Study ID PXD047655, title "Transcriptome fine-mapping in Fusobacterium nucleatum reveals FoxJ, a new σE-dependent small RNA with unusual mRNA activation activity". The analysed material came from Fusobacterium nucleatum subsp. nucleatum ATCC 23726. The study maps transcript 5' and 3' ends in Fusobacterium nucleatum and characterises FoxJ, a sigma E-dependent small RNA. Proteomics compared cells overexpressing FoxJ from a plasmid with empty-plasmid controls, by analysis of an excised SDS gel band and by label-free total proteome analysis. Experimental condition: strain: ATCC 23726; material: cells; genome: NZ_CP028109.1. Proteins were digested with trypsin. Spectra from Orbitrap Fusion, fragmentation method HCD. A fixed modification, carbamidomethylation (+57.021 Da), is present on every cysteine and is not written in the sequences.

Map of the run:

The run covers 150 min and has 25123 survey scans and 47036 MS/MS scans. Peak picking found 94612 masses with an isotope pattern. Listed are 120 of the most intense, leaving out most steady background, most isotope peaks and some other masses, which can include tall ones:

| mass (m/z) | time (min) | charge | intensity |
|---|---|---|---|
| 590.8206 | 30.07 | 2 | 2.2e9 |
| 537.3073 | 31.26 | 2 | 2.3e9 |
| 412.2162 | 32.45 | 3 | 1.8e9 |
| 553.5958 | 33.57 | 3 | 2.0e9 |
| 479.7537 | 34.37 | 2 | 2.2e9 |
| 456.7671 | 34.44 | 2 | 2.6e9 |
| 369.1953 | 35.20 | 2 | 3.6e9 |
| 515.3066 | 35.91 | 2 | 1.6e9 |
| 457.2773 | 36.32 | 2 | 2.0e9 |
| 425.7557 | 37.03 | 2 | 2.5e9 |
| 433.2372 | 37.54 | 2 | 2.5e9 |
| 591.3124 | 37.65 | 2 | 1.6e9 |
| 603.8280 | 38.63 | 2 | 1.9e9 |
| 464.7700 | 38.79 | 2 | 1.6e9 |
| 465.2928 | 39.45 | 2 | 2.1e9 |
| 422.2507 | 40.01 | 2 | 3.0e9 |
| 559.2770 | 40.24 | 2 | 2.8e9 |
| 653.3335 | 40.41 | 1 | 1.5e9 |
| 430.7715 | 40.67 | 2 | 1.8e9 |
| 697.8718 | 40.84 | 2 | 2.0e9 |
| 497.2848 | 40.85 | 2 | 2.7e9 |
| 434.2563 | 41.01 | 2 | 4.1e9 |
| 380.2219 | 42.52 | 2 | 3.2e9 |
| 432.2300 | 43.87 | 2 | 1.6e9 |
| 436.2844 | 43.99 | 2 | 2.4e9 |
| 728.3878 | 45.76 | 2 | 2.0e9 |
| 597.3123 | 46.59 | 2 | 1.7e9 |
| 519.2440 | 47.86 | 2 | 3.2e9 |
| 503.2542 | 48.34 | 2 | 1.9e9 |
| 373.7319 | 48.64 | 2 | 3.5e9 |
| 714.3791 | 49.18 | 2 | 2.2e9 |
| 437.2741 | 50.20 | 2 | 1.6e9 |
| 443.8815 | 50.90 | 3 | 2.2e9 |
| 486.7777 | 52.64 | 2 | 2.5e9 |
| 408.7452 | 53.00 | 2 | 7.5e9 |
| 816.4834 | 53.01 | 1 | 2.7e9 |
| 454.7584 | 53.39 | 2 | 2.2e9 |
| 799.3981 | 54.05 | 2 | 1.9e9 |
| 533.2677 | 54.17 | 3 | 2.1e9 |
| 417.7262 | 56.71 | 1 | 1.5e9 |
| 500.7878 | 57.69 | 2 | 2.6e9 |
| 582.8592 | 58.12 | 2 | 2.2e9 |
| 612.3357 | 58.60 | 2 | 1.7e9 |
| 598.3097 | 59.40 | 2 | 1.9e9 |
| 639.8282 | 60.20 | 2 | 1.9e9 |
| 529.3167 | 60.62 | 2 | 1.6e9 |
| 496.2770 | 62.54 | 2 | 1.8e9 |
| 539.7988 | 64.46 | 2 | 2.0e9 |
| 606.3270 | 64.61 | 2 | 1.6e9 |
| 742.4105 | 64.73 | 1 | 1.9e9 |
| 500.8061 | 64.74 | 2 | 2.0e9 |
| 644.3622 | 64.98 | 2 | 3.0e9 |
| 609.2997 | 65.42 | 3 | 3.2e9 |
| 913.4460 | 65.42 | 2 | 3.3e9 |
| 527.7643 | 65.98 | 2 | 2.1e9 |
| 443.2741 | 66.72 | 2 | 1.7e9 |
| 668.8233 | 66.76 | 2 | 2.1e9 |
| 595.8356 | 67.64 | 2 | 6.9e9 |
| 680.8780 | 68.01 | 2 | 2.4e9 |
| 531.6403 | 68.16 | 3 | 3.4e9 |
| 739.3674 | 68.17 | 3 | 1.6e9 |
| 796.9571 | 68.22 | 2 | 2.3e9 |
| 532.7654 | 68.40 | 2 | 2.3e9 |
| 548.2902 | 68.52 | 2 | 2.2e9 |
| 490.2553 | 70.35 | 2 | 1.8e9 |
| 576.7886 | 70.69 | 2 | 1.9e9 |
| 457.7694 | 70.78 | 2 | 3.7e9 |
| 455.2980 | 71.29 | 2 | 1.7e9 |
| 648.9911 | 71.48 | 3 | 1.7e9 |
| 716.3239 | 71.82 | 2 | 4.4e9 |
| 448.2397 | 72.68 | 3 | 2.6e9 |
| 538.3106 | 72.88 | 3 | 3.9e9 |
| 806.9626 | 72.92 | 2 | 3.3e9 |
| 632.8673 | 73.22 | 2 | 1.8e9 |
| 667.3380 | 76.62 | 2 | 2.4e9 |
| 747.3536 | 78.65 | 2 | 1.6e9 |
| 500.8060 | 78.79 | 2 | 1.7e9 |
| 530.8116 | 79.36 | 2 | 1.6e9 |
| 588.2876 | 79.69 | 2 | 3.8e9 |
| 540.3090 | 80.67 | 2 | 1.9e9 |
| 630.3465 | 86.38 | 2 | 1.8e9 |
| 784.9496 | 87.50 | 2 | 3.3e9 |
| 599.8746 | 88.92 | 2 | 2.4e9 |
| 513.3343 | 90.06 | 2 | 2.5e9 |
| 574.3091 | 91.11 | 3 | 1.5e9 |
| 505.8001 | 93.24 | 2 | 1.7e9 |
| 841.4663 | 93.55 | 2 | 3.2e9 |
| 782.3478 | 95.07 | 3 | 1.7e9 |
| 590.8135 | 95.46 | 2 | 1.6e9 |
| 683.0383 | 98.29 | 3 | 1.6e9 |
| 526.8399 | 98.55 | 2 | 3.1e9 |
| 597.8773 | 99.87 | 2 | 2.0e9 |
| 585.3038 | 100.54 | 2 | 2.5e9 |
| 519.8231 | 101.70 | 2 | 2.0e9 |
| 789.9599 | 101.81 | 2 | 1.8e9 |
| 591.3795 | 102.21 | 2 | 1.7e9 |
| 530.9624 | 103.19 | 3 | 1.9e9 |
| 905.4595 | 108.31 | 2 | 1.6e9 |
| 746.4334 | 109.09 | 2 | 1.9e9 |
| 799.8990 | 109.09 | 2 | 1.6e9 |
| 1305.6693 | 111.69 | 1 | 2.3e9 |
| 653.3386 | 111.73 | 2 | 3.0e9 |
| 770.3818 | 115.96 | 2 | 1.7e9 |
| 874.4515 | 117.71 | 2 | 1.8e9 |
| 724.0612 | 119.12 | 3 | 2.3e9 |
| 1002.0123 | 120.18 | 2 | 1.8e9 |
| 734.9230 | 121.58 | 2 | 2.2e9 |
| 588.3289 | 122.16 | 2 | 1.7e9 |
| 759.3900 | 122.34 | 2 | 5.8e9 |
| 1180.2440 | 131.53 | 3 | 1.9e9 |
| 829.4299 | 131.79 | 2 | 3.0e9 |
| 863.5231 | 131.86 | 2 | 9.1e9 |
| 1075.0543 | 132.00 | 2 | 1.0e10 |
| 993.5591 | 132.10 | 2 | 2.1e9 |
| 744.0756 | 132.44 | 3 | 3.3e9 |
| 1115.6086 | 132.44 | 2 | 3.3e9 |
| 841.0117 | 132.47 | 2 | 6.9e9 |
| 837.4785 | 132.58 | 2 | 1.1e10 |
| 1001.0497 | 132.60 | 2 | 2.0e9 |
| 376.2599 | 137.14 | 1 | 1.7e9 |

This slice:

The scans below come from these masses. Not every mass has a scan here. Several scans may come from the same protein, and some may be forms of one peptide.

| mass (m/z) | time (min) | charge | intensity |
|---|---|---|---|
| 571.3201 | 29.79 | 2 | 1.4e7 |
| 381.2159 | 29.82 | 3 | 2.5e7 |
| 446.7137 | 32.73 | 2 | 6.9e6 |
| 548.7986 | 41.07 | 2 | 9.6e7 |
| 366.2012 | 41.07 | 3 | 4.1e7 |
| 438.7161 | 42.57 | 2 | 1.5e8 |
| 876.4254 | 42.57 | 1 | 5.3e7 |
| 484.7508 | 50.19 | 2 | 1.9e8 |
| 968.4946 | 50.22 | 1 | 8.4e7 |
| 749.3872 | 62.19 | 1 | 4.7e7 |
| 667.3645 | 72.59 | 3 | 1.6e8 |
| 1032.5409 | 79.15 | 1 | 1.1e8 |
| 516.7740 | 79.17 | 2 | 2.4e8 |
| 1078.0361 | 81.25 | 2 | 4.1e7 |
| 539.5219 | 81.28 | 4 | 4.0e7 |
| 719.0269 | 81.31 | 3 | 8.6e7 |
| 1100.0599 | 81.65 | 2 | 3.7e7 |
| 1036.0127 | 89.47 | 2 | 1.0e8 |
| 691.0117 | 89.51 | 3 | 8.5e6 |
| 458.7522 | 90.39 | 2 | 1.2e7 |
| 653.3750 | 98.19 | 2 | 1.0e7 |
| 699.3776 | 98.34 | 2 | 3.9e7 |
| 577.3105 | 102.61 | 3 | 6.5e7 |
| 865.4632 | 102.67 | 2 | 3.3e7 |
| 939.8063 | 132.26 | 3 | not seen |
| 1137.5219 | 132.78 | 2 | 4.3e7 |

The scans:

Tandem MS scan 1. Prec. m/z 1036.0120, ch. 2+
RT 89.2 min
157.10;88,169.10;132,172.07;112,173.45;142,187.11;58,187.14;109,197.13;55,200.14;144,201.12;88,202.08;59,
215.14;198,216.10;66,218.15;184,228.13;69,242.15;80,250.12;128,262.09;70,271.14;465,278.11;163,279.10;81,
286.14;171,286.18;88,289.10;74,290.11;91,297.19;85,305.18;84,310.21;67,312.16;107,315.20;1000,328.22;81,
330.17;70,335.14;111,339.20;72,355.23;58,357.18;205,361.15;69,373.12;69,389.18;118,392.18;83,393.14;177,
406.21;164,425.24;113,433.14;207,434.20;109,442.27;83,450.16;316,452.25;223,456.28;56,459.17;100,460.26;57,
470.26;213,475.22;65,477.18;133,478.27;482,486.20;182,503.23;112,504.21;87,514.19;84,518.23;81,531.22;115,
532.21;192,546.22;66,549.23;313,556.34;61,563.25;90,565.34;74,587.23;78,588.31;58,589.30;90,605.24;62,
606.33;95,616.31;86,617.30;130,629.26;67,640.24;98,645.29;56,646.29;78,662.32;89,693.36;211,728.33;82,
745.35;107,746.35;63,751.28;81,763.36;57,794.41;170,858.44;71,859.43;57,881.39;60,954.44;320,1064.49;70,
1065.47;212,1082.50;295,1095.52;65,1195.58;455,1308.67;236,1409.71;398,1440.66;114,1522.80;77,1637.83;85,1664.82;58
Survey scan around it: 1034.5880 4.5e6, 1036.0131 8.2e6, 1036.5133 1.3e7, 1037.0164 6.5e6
Fragment matches: [(157.10, "b2"), (169.10, "PA internal"), (172.07, "GN internal"), (187.14, "IT-28 internal"), (197.13, "IT-18 internal"), (200.14, "y2-18"), (201.12, "y2-17"), (215.14, "IT internal"), (216.10, "SQ internal"), (218.15, "y2"), (242.15, "LQ internal"), (250.12, "NY-28 internal"), (262.09, "CT internal"), (271.14, "b3"), (278.11, "NY internal"), (279.10, "YD internal"), (289.10, "QC internal"), (297.19, "y3-18"), (310.21, "ITL-18 internal"), (312.16, "DIT-18 internal"), (315.20, "y3"), (328.22, "ITL internal"), (330.17, "DIT internal"), (335.14, "GNY internal"), (355.23, "LLQ internal"), (389.18, "QYP internal"), (392.18, "YDI internal"), (393.14, "NYD internal"), (406.21, "a4"), (434.20, "b4"), (450.16, "GNYD internal"), (456.28, "TLLQ internal"), (460.26, "y4-18"), (477.18, "QCTS internal"), (478.27, "y4"), (503.23, "LQCT internal"), (531.22, "b5-18"), (532.21, "b5-17"), (549.23, "b5"), (589.30, "y5-17"), (606.33, "y5"), (645.29, "b6-17"), (662.32, "b6"), (693.36, "y6"), (745.35, "b7-18"), (763.36, "b7"), (794.41, "y7"), (858.44, "b8-18"), (859.43, "b8-17"), (954.44, "y8"), (1064.49, "y9-18"), (1065.47, "y9-17"), (1082.50, "y9"), (1195.58, "y10"), (1308.67, "y11"), (1409.71, "y12"), (1522.80, "y13"), (1637.83, "y14")]
Candidate peptides:
1. VGNYDITLLQCTSQYPAK	99%

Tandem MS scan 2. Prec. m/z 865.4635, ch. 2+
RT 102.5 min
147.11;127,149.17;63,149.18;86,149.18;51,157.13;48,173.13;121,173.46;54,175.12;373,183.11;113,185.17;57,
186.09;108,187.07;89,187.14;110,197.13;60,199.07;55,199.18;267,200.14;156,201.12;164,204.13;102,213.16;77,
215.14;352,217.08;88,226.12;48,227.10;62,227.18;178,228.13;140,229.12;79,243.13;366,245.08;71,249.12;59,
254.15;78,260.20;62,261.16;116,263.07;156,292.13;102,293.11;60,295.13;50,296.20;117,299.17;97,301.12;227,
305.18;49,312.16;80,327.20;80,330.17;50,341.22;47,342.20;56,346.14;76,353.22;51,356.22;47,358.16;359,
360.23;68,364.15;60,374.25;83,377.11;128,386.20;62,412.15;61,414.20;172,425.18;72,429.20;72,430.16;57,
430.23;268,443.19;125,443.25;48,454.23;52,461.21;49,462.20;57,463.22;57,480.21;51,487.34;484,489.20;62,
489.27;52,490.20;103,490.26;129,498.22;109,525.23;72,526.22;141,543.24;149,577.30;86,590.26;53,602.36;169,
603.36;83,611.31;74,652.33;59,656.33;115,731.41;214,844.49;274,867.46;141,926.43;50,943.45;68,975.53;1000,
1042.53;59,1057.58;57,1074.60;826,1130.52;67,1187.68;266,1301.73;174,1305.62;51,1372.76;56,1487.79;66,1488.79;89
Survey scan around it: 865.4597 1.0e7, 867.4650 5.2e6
Fragment matches: [(175.12, "y1"), (185.17, "LV-28 internal"), (186.09, "AN internal"), (187.07, "DA internal"), (200.14, "AK internal"), (201.12, "DL-28 internal"), (213.16, "LV internal"), (215.14, "a2"), (217.08, "ED-28 internal"), (228.13, "NL internal"), (229.12, "DL internal"), (243.13, "b2"), (245.08, "ED internal"), (299.17, "ANL internal"), (301.12, "DAN internal"), (327.20, "NLV internal"), (330.17, "a3"), (358.16, "b3"), (374.25, "y3"), (414.20, "DANL internal"), (429.20, "b4"), (430.16, "EDAN internal"), (487.34, "y4"), (489.20, "MIED internal"), (525.23, "b5-18"), (526.22, "b5-17"), (543.24, "b5"), (602.36, "y5"), (656.33, "b6"), (731.41, "y6"), (844.49, "y7"), (975.53, "y8"), (1057.58, "y9-17"), (1074.60, "y9"), (1187.68, "y10"), (1301.73, "y11"), (1372.76, "y12"), (1487.79, "y13"), (1488.79, "y13 isotope")]
Candidate peptides:
1. LEDANLVMIEDLAKR	99%

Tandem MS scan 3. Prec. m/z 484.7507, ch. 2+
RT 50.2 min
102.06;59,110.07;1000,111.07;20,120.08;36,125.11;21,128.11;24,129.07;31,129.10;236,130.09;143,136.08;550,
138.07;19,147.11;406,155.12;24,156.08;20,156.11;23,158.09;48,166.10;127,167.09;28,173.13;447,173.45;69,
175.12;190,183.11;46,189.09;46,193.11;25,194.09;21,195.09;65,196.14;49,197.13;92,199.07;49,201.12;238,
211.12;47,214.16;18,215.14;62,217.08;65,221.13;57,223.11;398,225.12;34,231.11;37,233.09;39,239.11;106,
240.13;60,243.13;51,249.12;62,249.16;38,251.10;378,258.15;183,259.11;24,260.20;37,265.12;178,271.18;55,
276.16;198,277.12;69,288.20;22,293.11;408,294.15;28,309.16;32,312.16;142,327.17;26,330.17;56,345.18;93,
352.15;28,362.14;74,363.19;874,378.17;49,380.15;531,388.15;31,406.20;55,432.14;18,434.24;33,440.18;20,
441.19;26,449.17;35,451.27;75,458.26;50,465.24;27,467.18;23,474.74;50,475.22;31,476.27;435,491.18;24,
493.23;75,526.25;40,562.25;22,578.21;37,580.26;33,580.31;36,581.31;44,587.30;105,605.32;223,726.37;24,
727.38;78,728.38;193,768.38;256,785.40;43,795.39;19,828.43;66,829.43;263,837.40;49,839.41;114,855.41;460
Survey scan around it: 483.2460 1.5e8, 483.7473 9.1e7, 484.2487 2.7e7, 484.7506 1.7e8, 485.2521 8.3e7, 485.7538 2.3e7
Fragment matches: [(102.06, "immonium E"), (129.10, "y1-18"), (130.09, "y1-17"), (136.08, "immonium Y"), (147.11, "y1"), (173.13, "a2"), (183.11, "b2-18"), (189.09, "SE-28 internal"), (199.07, "SE-18 internal"), (201.12, "b2"), (215.14, "EI-28 internal"), (217.08, "SE internal"), (223.11, "SY-28 internal"), (225.12, "EI-18 internal"), (233.09, "SY-18 internal"), (243.13, "EI internal"), (251.10, "SY internal"), (258.15, "y2-18"), (265.12, "YE-28 internal"), (276.16, "y2"), (293.11, "YE internal"), (312.16, "EIS-18 internal"), (330.17, "EIS internal"), (345.18, "y3-18"), (362.14, "SYE-18 internal"), (363.19, "y3"), (380.15, "SYE internal"), (406.20, "YEI internal"), (458.26, "y4-18"), (465.24, "a4"), (475.22, "b4-18"), (476.27, "y4"), (493.23, "b4"), (587.30, "y5-18"), (605.32, "y5"), (768.38, "y6"), (837.40, "y7-18"), (855.41, "y7")]
Candidate peptides:
1. ISYEISEK	99%
Probable second peptide in the scan: HTFEYLR/2 at m/z 483.25, with y1 175.12, b2 239.11, y2 288.20, y3 451.27, y4 580.31, y5 727.38, y6 828.43

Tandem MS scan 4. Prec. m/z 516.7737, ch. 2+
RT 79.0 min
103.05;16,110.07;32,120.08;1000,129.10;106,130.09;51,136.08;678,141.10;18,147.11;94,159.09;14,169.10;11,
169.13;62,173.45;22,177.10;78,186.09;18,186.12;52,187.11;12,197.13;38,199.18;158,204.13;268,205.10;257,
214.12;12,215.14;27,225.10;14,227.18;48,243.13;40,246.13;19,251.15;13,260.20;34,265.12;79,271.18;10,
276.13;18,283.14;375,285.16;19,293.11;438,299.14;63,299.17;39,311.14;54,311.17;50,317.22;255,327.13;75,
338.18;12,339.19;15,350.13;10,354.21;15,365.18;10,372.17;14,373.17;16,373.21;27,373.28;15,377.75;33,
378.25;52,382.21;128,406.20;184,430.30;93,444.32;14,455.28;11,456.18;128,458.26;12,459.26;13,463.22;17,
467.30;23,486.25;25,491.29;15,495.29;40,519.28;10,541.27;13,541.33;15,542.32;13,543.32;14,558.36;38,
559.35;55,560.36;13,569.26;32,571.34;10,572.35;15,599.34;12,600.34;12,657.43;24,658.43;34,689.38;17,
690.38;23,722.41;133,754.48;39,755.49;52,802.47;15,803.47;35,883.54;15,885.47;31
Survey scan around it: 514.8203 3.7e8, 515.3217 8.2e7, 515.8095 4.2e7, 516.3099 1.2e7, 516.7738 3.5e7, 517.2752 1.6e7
Fragment matches: [(120.08, "immonium F"), (129.10, "y1-18"), (130.09, "y1-17"), (136.08, "immonium Y"), (147.11, "y1"), (186.12, "y2-18"), (187.11, "y2-17"), (199.18, "II-28 internal"), (204.13, "y2"), (215.14, "EI-28 internal"), (227.18, "II internal"), (243.13, "EI internal"), (265.12, "YE-28 internal"), (283.14, "a2"), (293.11, "YE internal"), (299.14, "YY-28 internal"), (311.14, "b2"), (317.22, "y3"), (327.13, "YY internal"), (406.20, "YEI internal"), (430.30, "y4"), (456.18, "YYE internal"), (519.28, "YEII internal"), (541.33, "y5-18"), (542.32, "y5-17"), (559.35, "y5"), (569.26, "YYEI internal"), (722.41, "y6"), (885.47, "y7")]
Candidate peptides:
1. FYYEIIGK	99%
Probable second peptide in the scan: FGAPVNAILK/2 at m/z 515.31, with b2 205.10, y2 260.20, b3 276.13, y3 373.28, y4 444.32, y5 558.36, y6 657.43, y7 754.48

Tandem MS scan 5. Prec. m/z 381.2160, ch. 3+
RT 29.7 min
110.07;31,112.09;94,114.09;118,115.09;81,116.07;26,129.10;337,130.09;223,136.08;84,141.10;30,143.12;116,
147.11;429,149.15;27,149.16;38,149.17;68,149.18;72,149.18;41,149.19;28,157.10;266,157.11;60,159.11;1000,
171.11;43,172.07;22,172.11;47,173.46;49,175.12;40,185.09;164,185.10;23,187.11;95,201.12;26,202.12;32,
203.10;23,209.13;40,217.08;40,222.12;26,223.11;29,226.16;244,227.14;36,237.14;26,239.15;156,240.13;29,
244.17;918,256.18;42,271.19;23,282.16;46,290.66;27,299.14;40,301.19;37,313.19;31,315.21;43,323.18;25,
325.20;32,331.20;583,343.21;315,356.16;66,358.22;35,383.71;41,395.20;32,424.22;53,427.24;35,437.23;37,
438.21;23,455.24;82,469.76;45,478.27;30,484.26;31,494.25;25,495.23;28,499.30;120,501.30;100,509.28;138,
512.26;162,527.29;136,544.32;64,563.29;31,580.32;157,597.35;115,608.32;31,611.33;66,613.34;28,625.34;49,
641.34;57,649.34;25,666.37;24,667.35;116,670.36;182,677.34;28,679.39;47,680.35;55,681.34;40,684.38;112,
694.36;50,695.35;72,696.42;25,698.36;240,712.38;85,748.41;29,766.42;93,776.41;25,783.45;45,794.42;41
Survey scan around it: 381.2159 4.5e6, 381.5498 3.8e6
Fragment matches: [(112.09, "immonium R-17"), (129.10, "y1-18"), (130.09, "y1-17"), (143.12, "GI-28 internal"), (147.11, "y1"), (157.10, "y3-18(2+)"), (159.11, "a2"), (171.11, "GI internal"), (172.07, "NG internal"), (172.11, "b3(2+)"), (185.09, "PS internal"), (187.11, "b2"), (201.12, "IS internal"), (226.16, "y2-18"), (227.14, "y2-17"), (244.17, "y2"), (256.18, "VR internal"), (299.14, "PSN internal"), (313.19, "y3-18"), (315.21, "a3"), (325.20, "b3-18"), (331.20, "y3"), (343.21, "b3"), (356.16, "PSNG internal"), (455.24, "RPSN internal"), (469.76, "y9-17(2+)"), (478.27, "y9(2+)"), (499.30, "a5"), (501.30, "y5"), (509.28, "b5-18"), (527.29, "b5"), (613.34, "a6"), (641.34, "b6"), (670.36, "a7"), (680.35, "b7-18"), (681.34, "b7-17"), (698.36, "b7"), (794.42, "b8-17")]
Candidate peptides:
1. SVRPSNGISPK	99%

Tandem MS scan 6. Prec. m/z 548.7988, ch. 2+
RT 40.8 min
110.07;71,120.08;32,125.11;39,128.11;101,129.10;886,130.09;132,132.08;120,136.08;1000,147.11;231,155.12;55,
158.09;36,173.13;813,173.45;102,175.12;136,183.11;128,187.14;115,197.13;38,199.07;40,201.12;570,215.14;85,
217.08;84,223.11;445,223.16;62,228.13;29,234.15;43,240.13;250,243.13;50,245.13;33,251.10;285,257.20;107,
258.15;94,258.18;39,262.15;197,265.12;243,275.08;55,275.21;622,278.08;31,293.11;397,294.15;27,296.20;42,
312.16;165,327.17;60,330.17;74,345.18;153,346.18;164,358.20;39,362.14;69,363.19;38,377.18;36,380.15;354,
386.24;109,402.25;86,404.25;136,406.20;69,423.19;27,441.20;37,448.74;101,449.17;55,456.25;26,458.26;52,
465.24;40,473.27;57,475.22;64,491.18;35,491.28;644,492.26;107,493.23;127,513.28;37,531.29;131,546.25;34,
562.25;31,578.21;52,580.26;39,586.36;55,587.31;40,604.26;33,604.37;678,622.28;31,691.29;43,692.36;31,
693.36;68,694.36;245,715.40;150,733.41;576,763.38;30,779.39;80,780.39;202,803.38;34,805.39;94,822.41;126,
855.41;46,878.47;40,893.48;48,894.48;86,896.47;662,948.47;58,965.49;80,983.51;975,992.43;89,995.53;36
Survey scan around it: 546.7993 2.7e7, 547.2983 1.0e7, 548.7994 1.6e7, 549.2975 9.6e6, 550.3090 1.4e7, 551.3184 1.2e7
Compared with scan 3, the neutral mass is about 128.10 Da heavier. Recurring here: scan 3's b2, b4 and y1. Shifted by that mass: that scan's y2 to 404.25 (y3 here), y3 to 491.28 (y4 here), y4 to 604.37 (y5 here), y5 to 733.41 (y6 here), y6 to 896.47 (y7 here).
Fragment matches: [(129.10, "y1-18"), (130.09, "y1-17"), (136.08, "immonium Y"), (147.11, "y1"), (173.13, "a2"), (183.11, "b2-18"), (199.07, "SE-18 internal"), (201.12, "b2"), (215.14, "EI-28 internal"), (217.08, "SE internal"), (223.11, "SY-28 internal"), (240.13, "EK-18 internal"), (243.13, "EI internal"), (251.10, "SY internal"), (257.20, "y2-18"), (258.15, "EK internal"), (258.18, "y2-17"), (265.12, "YE-28 internal"), (275.21, "y2"), (293.11, "YE internal"), (312.16, "EIS-18 internal"), (327.17, "SEK-18 internal"), (330.17, "EIS internal"), (345.18, "SEK internal"), (346.18, "b3-18"), (358.20, "y6-18(2+)"), (362.14, "SYE-18 internal"), (380.15, "SYE internal"), (386.24, "y3-18"), (404.25, "y3"), (406.20, "YEI internal"), (448.74, "y7(2+)"), (458.26, "ISEK internal"), (465.24, "a4"), (473.27, "y4-18"), (475.22, "b4-18"), (491.28, "y4"), (492.26, "y8(2+)"), (493.23, "b4"), (586.36, "y5-18"), (604.37, "y5"), (715.40, "y6-18"), (733.41, "y6"), (878.47, "y7-18"), (896.47, "y7"), (965.49, "y8-18"), (983.51, "y8")]
Candidate peptides:
1. ISYEISEKK	99%

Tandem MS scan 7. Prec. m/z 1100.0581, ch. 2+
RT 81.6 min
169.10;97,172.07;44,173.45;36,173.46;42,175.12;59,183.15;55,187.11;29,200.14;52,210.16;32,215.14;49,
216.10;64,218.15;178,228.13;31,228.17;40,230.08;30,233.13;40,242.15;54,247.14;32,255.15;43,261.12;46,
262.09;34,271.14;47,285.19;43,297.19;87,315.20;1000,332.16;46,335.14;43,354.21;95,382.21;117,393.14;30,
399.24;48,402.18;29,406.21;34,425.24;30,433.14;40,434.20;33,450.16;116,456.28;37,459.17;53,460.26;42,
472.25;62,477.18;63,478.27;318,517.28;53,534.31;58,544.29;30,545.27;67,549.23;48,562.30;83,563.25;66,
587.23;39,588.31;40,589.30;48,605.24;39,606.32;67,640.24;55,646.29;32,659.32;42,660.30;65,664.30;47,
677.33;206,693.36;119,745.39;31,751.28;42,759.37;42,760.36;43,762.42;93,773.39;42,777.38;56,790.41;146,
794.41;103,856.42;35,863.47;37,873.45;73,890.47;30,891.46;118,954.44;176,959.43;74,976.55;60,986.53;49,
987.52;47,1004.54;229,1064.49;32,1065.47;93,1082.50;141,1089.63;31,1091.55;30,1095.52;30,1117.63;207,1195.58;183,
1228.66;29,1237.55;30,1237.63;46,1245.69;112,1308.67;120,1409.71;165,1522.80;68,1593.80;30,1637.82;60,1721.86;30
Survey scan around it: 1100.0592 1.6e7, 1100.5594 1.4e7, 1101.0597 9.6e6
Against scan 1, the neutral mass is about 128.09 Da heavier. Recurring here: scan 1's y7, y8, y9, y10, y11, y12, y13 and y14. Shifted by that mass: that scan's b2 to 285.19 (b3 here), b3 to 399.24 (b4 here), b4 to 562.30 (b5 here), b5 to 677.33 (b6 here), b6 to 790.41 (b7 here).
Fragment matches: [(169.10, "PA internal"), (172.07, "GN internal"), (200.14, "y2-18"), (210.16, "b2-18"), (215.14, "IT internal"), (216.10, "SQ internal"), (218.15, "y2"), (228.17, "b2"), (233.13, "YP-28 internal"), (242.15, "LQ internal"), (261.12, "YP internal"), (262.09, "CT internal"), (271.14, "VGN internal"), (285.19, "b3"), (297.19, "y3-18"), (315.20, "y3"), (332.16, "YPA internal"), (335.14, "GNY internal"), (382.21, "b4-17"), (393.14, "NYD internal"), (399.24, "b4"), (402.18, "LQC internal"), (434.20, "VGNY internal"), (450.16, "GNYD internal"), (456.28, "TLLQ internal"), (460.26, "y4-18"), (477.18, "QCTS internal"), (478.27, "y4"), (534.31, "a5"), (544.29, "b5-18"), (545.27, "b5-17"), (562.30, "b5"), (589.30, "y5-17"), (606.32, "y5"), (659.32, "b6-18"), (660.30, "b6-17"), (677.33, "b6"), (693.36, "y6"), (762.42, "a7"), (773.39, "b7-17"), (777.38, "y7-17"), (790.41, "b7"), (794.41, "y7"), (863.47, "a8"), (873.45, "b8-18"), (891.46, "b8"), (954.44, "y8"), (976.55, "a9"), (986.53, "b9-18"), (987.52, "b9-17"), (1004.54, "b9"), (1064.49, "y9-18"), (1065.47, "y9-17"), (1082.50, "y9"), (1089.63, "a10"), (1091.55, "precursor-17(2+)"), (1117.63, "b10"), (1195.58, "y10"), (1228.66, "b11-17"), (1245.69, "b11"), (1308.67, "y11"), (1409.71, "y12"), (1522.80, "y13"), (1593.80, "b14"), (1637.82, "y14"), (1721.86, "b15")]
Candidate peptides:
1. KVGNYDITLLQCTSQYPAK	99%

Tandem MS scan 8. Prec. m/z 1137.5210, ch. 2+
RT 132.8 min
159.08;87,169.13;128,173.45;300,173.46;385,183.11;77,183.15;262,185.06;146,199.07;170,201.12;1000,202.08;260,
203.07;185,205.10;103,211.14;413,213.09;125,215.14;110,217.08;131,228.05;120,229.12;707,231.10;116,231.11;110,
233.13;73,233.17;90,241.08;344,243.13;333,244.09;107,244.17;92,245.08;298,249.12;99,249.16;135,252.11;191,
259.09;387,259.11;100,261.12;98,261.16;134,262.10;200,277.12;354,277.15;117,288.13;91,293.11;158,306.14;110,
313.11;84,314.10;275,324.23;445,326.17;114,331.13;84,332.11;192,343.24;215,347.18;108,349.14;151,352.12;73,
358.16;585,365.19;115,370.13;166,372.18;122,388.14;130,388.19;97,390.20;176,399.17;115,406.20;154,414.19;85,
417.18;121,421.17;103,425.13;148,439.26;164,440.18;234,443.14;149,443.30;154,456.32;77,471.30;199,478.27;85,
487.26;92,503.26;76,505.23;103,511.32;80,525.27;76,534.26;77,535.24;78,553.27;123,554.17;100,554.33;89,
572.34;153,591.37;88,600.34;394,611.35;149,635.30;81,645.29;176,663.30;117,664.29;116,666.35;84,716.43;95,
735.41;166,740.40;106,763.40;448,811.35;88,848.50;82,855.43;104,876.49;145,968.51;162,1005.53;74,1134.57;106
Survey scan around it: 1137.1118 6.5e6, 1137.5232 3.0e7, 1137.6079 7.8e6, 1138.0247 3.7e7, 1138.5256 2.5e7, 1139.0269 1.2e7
Fragment matches: [(201.12, "a2"), (229.12, "b2"), (244.09, "y2-18"), (245.08, "y2-17"), (262.10, "y2"), (288.13, "FGT-18 internal"), (306.14, "FGT internal"), (324.23, "PLL internal"), (331.13, "y3-18"), (332.11, "y3-17"), (349.14, "y3"), (358.16, "b3"), (370.13, "EEE-18 internal"), (372.18, "IEE internal"), (388.14, "EEE internal"), (388.19, "EYI-18 internal"), (390.20, "LEF internal"), (406.20, "EYI internal"), (440.18, "FEY internal"), (471.30, "PLLF internal"), (505.23, "b4"), (535.24, "EYIE internal"), (553.27, "LFEY internal"), (600.34, "PLLFE internal"), (635.30, "a6"), (645.29, "b6-18"), (663.30, "b6"), (763.40, "PLLFEY internal"), (855.43, "b8-18"), (968.51, "b9-18")]
Candidate peptides:
1. DLEFGTPLLFEYIEEESNE	90%

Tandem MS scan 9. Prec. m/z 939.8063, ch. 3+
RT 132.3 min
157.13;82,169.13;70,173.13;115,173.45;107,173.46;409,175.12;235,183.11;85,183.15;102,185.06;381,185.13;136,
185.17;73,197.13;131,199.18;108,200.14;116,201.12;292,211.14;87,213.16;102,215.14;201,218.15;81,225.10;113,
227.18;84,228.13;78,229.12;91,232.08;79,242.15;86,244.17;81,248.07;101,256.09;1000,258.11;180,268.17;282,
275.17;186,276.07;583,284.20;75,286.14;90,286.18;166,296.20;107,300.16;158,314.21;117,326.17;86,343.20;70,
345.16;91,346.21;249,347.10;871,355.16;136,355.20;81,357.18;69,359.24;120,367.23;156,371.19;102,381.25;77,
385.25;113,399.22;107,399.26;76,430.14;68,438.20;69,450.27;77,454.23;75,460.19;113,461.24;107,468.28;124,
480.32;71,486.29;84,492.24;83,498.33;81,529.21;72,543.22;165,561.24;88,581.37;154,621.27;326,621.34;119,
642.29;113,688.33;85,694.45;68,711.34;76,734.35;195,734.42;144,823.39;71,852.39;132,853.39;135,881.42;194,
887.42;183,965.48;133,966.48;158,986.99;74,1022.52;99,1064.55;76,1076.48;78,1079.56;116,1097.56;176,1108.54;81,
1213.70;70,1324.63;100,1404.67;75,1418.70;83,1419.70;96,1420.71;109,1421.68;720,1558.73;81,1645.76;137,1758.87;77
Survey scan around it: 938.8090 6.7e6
Fragment matches: [(200.14, "y2-18"), (201.12, "y2-17"), (218.15, "y2"), (248.07, "a2"), (268.17, "ALT-18 internal"), (275.17, "y3"), (276.07, "b2"), (284.20, "VLA internal"), (286.18, "ALT internal"), (296.20, "LTV-18 internal"), (314.21, "LTV internal"), (345.16, "CAL internal"), (346.21, "y4"), (347.10, "b3"), (357.18, "ENL internal"), (385.25, "ALTV internal"), (399.26, "LATI internal"), (460.19, "b4"), (461.24, "y5"), (543.22, "b5-18"), (561.24, "b5"), (621.27, "y6"), (642.29, "b6-18"), (688.33, "PSENLF internal"), (711.34, "y13(2+)"), (734.35, "y7"), (823.39, "y15(2+)"), (881.42, "y8"), (986.99, "y18(2+)"), (1022.52, "y19(2+)"), (1108.54, "y10"), (1324.63, "y12"), (1421.68, "y13"), (1558.73, "y14"), (1645.76, "y15")]
Candidate peptides:
1. DCALTVLATIISHPSENLFICDAGAK with an M+1 precursor	99%

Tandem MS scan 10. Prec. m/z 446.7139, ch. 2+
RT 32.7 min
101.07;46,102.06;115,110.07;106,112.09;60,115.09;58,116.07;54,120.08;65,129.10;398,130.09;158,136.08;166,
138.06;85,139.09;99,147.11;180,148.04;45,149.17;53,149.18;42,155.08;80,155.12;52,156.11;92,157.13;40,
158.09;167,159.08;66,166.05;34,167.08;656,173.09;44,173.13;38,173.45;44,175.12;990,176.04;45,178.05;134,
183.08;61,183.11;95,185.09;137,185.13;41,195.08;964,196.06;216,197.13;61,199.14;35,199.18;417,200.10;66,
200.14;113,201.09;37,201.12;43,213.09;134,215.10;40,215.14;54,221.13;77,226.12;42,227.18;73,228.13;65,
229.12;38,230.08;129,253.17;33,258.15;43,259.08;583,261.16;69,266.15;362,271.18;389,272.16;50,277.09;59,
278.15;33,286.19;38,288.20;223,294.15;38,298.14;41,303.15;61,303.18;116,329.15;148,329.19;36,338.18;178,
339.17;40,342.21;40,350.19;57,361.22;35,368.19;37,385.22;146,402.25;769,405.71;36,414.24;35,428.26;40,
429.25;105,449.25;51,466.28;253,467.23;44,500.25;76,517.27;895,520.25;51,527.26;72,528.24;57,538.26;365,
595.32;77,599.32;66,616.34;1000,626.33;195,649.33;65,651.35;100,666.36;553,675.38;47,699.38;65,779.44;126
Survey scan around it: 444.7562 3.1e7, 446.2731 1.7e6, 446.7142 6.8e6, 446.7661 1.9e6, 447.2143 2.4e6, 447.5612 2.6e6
Fragment matches: [(102.06, "a1"), (112.09, "immonium R-17"), (158.09, "y1-17"), (175.12, "y1"), (213.09, "b2-64"), (259.08, "b2-18"), (271.18, "y2-17"), (277.09, "b2"), (288.20, "y2"), (329.15, "VDN internal"), (385.22, "y3-17"), (402.25, "y3"), (500.25, "y4-17"), (517.27, "y4"), (599.32, "y5-17"), (616.34, "y5"), (699.38, "y6-64")]
Candidate peptides:
1. EM(ox)VDNIR	99%

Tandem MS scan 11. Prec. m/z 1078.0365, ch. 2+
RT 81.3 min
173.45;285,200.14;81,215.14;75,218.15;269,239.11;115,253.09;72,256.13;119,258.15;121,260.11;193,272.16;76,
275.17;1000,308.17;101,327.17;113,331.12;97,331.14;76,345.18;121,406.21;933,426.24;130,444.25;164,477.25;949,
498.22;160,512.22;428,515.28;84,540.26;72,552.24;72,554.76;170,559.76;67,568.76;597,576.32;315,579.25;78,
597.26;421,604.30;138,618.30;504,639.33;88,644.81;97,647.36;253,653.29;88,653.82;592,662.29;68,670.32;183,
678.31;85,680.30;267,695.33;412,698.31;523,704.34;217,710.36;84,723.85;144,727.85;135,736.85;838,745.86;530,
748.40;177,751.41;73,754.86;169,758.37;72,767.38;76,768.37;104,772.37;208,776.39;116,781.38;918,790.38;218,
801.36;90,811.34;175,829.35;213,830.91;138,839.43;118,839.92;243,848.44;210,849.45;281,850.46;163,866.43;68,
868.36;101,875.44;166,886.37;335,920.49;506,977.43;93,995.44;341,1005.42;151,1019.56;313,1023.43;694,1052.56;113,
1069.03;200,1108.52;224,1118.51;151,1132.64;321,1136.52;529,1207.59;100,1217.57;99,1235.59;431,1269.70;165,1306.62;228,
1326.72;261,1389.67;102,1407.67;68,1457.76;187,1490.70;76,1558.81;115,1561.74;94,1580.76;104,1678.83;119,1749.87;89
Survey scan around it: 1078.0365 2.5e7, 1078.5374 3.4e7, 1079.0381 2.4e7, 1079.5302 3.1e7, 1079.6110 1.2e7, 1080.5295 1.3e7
Fragment matches: [(200.14, "y2-18"), (218.15, "y2"), (239.11, "HT internal"), (253.09, "DH internal"), (258.15, "b3"), (260.11, "AMG internal"), (272.16, "VAT internal"), (275.17, "y3"), (308.17, "GHL internal"), (327.17, "b4-18"), (331.14, "AMGA internal"), (345.18, "b4"), (406.21, "y4"), (477.25, "y5"), (559.76, "b11-18(2+)"), (568.76, "b11(2+)"), (576.32, "y6"), (579.25, "b6-18"), (597.26, "b6"), (618.30, "b12(2+)"), (644.81, "b13-18(2+)"), (647.36, "y7"), (653.82, "b13(2+)"), (670.32, "a7"), (680.30, "b7-18"), (695.33, "b14-18(2+)"), (698.31, "b7"), (704.34, "b14(2+)"), (745.86, "b15-18(2+)"), (748.40, "y8"), (754.86, "b15(2+)"), (781.38, "b16-18(2+)"), (790.38, "b16(2+)"), (801.36, "a8"), (811.34, "b8-18"), (829.35, "b8"), (830.91, "b17-18(2+)"), (839.43, "y17-18(2+)"), (839.92, "b17(2+)"), (848.44, "y17(2+)"), (849.45, "y9"), (866.43, "b18-18(2+)"), (868.36, "b9-18"), (875.44, "b18(2+)"), (886.37, "b9"), (920.49, "y10"), (995.44, "a10"), (1005.42, "b10-18"), (1019.56, "y11"), (1023.43, "b10"), (1069.03, "precursor-18(2+)"), (1108.52, "a11"), (1118.51, "b11-18"), (1132.64, "y12"), (1136.52, "b11"), (1207.59, "a12"), (1217.57, "b12-18"), (1235.59, "b12"), (1269.70, "y13"), (1306.62, "b13"), (1326.72, "y14"), (1389.67, "b14-18"), (1407.67, "b14"), (1457.76, "y15"), (1490.70, "b15-18"), (1558.81, "y16"), (1561.74, "b16-18"), (1678.83, "b17"), (1749.87, "b18")]
Candidate peptides:
1. SGLSDHTMGHLVATTAVAMGAK	99%

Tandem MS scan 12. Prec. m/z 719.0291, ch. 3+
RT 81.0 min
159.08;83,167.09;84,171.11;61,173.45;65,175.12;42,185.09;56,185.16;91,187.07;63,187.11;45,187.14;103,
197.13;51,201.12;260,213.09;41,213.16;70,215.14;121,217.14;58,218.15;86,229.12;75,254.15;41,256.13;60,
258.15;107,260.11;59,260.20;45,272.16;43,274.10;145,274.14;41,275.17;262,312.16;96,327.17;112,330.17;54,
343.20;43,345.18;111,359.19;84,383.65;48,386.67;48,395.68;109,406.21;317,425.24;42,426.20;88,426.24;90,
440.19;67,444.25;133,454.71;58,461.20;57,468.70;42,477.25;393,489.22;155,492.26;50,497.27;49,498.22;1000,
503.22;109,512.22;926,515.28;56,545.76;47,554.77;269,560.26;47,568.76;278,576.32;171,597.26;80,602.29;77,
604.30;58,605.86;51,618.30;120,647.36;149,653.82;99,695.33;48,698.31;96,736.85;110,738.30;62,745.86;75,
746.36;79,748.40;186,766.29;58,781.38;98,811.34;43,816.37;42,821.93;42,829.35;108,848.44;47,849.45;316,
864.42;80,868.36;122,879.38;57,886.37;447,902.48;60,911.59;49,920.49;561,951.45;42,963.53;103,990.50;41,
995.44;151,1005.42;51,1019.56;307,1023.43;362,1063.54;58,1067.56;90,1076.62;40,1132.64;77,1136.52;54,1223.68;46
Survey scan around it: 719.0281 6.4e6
Same neutral mass as scan 11, in a different charge state and at about the same time. Shared peaks include that scan's y6, y7, y8, y9, y10, y11, y12 and y17(2+).
Fragment matches: [(171.11, "GL internal"), (185.16, "LV-28 internal"), (201.12, "y2-17"), (213.16, "LV internal"), (218.15, "y2"), (254.15, "VAT-18 internal"), (256.13, "ATT-18 internal"), (258.15, "b3"), (260.11, "AMG internal"), (272.16, "VAT internal"), (274.14, "ATT internal"), (275.17, "y3"), (327.17, "b4-18"), (343.20, "TAVA internal"), (345.18, "b4"), (406.21, "y4"), (477.25, "y5"), (503.22, "b10-18(2+)"), (512.22, "b10(2+)"), (568.76, "b11(2+)"), (576.32, "y6"), (597.26, "b6"), (618.30, "b12(2+)"), (647.36, "y7"), (653.82, "b13(2+)"), (695.33, "b14-18(2+)"), (698.31, "b7"), (745.86, "b15-18(2+)"), (746.36, "b15-18(2+) isotope"), (748.40, "y8"), (781.38, "b16-18(2+)"), (811.34, "b8-18"), (829.35, "b8"), (848.44, "y17(2+)"), (849.45, "y9"), (868.36, "b9-18"), (886.37, "b9"), (902.48, "y10-18"), (920.49, "y10"), (995.44, "a10"), (1005.42, "b10-18"), (1019.56, "y11"), (1023.43, "b10"), (1132.64, "y12"), (1136.52, "b11")]
Candidate peptides:
1. SGLSDHTMGHLVATTAVAMGAK	99%

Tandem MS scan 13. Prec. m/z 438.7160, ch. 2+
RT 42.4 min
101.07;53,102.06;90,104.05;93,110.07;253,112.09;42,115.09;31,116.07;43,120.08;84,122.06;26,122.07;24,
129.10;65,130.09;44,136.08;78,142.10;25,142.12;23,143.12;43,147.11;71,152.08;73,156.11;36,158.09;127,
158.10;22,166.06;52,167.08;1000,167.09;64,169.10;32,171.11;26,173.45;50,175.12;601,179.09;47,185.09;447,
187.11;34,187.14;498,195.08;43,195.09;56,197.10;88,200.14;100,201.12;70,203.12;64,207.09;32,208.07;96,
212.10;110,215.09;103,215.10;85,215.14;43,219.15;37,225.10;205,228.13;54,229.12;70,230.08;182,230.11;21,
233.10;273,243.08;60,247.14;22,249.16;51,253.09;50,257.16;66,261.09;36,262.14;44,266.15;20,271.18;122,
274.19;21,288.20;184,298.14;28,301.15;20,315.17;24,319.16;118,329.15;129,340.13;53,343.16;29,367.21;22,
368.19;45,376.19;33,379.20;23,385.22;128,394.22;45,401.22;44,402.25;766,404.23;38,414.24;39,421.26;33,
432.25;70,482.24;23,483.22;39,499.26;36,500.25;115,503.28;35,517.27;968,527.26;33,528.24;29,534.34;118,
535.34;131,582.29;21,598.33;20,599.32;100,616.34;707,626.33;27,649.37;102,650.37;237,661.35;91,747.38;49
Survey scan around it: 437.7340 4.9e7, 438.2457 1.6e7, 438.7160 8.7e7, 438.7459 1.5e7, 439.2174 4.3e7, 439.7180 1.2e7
Relative to scan 10, this peptide measures about 16.00 Da lighter. Recurring here: scan 10's y1, y2, y3, y4 and y5. Moved by the same mass: scan 10's b2 to 261.09.
Fragment matches: [(102.06, "a1"), (104.05, "immonium M"), (112.09, "immonium R-17"), (158.09, "y1-17"), (175.12, "y1"), (187.11, "VD-28 internal"), (200.14, "NI-28 internal"), (215.10, "VD internal"), (228.13, "NI internal"), (230.08, "DN internal"), (233.10, "a2"), (243.08, "b2-18"), (261.09, "b2"), (271.18, "y2-17"), (288.20, "y2"), (329.15, "VDN internal"), (343.16, "DNI internal"), (385.22, "y3-17"), (402.25, "y3"), (499.26, "y4-18"), (500.25, "y4-17"), (517.27, "y4"), (598.33, "y5-18"), (599.32, "y5-17"), (616.34, "y5"), (747.38, "y6")]
Candidate peptides:
1. EMVDNIR	99%
Probable second peptide in the scan: TLGTALGDK/2 at m/z 438.25, with y1 147.11, b2 215.14, y2 262.14, y3 319.16, y4 432.25, y5 503.28, y7 661.35

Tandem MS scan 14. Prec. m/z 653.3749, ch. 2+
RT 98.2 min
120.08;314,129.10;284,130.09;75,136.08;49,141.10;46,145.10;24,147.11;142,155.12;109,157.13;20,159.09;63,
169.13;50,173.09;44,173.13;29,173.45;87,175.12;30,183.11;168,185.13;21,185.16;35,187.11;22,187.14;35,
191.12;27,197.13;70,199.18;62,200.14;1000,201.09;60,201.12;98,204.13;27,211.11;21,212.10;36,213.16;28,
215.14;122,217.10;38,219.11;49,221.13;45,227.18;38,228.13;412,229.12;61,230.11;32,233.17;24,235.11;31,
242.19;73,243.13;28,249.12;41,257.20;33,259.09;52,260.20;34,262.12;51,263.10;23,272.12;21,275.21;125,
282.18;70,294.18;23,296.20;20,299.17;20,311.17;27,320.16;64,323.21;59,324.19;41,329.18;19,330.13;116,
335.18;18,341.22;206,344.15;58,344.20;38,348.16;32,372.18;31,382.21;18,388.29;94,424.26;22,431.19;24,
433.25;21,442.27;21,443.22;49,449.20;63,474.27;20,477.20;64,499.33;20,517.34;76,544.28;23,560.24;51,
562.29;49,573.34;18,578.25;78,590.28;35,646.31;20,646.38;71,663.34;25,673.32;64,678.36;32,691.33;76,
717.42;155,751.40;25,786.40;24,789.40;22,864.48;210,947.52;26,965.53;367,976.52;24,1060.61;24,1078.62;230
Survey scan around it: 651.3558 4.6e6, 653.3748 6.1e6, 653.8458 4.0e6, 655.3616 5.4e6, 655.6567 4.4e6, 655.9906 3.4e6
Fragment matches: [(120.08, "immonium F"), (129.10, "y1-18"), (130.09, "y1-17"), (147.11, "y1"), (173.09, "AE-28 internal"), (187.14, "LT-28 internal"), (191.12, "FA-28 internal"), (197.13, "LT-18 internal"), (199.18, "LL-28 internal"), (200.14, "a2"), (201.09, "AE internal"), (211.11, "b2-17"), (215.14, "LT internal"), (219.11, "FA internal"), (221.13, "TF-28 internal"), (227.18, "LL internal"), (228.13, "b2"), (242.19, "LK internal"), (243.13, "EL internal"), (249.12, "TF internal"), (257.20, "y2-18"), (259.09, "EE internal"), (275.21, "y2"), (320.16, "TFA internal"), (323.21, "b3-18"), (324.19, "b3-17"), (330.13, "AEE internal"), (341.22, "b3"), (348.16, "FAE internal"), (372.18, "EEL internal"), (388.29, "y3"), (424.26, "b4-18"), (433.25, "LTFA internal"), (442.27, "b4"), (443.22, "AEEL internal"), (449.20, "TFAE internal"), (474.27, "y8-18(2+)"), (477.20, "FAEE internal"), (499.33, "y4-18"), (517.34, "y4"), (646.38, "y5"), (717.42, "y6"), (864.48, "y7"), (947.52, "y8-18"), (965.53, "y8"), (1060.61, "y9-18"), (1078.62, "y9")]
Candidate peptides:
1. NLLTFAEELKK	99%

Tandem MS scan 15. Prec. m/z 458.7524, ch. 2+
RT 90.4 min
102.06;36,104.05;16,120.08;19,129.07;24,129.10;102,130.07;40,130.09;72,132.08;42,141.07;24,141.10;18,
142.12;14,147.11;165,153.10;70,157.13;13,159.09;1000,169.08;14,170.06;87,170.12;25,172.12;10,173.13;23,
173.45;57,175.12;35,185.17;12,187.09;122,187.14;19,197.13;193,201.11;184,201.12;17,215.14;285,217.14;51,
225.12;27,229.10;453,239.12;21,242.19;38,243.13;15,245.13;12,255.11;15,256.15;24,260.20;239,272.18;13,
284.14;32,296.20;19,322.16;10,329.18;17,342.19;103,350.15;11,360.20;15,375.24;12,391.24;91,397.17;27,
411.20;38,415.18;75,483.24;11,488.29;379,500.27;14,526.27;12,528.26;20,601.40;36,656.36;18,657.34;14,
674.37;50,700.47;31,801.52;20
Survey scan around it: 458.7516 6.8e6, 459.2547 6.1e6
Fragment matches: [(102.06, "a1"), (104.05, "immonium M"), (129.10, "y1-18"), (130.09, "y1-17"), (147.11, "y1"), (159.09, "immonium W"), (201.11, "PM-28 internal"), (215.14, "a2"), (217.14, "MI-28 internal"), (225.12, "b2-18"), (229.10, "PM internal"), (242.19, "y2-18"), (243.13, "b2"), (245.13, "MI internal"), (256.15, "WP-28 internal"), (260.20, "y2"), (284.14, "WP internal"), (329.18, "y5-17(2+)"), (342.19, "PMI internal"), (391.24, "y3"), (411.20, "b3-18"), (415.18, "WPM internal"), (488.29, "y4"), (526.27, "b4"), (528.26, "LWPM internal"), (657.34, "y5-17"), (674.37, "y5")]
Candidate peptides:
1. ELWPMIK	99%

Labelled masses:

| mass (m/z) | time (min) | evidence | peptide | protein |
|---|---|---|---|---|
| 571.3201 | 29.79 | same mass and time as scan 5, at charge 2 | SVRPSNGISPK | pseI |
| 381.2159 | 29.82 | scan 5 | SVRPSNGISPK | pseI |
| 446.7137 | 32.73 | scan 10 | EM(ox)VDNIR | pseI |
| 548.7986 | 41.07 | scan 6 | ISYEISEKK | pseI |
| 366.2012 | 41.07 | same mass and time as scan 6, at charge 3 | ISYEISEKK | pseI |
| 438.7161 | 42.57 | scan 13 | EMVDNIR | pseI |
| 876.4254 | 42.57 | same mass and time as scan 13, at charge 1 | EMVDNIR | pseI |
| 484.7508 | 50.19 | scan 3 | ISYEISEK | pseI |
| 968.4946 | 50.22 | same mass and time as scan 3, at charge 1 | ISYEISEK | pseI |
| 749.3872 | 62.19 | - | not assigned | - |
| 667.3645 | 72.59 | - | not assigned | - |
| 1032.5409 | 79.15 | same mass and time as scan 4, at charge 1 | FYYEIIGK | pseI |
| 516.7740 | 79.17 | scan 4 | FYYEIIGK | pseI |
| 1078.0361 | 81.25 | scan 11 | SGLSDHTMGHLVATTAVAMGAK | pseI |
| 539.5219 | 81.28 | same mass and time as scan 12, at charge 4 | SGLSDHTMGHLVATTAVAMGAK | pseI |
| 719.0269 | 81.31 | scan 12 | SGLSDHTMGHLVATTAVAMGAK | pseI |
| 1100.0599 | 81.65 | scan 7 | KVGNYDITLLQCTSQYPAK | pseI |
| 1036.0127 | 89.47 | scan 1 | VGNYDITLLQCTSQYPAK | pseI |
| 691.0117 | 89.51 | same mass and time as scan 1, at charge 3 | VGNYDITLLQCTSQYPAK | pseI |
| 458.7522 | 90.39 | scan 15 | ELWPMIK | Alanine racemase domain protein (D5RAG2) |
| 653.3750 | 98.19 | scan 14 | NLLTFAEELKK | Alanine racemase domain protein (D5RAG2) |
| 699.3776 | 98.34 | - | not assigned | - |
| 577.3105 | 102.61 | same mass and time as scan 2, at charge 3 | LEDANLVMIEDLAKR | pseI |
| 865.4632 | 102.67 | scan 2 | LEDANLVMIEDLAKR | pseI |
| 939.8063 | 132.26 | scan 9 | DCALTVLATIISHPSENLFICDAGAK with an M+1 precursor | Alanine racemase domain protein (D5RAG2) |
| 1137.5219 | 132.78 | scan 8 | DLEFGTPLLFEYIEEESNE | pseI |

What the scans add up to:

- Scans 1, 2, 3, 4, 5, 6, 7, 8, 10, 11, 12 and 13: 10 peptides of Pseudaminic acid synthase (pseI, D5RFF8). These scans cover residues 328-361, 366-387, 415-421, 430-438, 467-485 and 490-508 of its 508 residues.
- Scans 9, 14 and 15: 3 peptides of Alanine racemase domain protein (HMPREF0397_0197, D5RAG2). These scans cover residues 35-41, 146-156 and 251-276 of its 369 residues.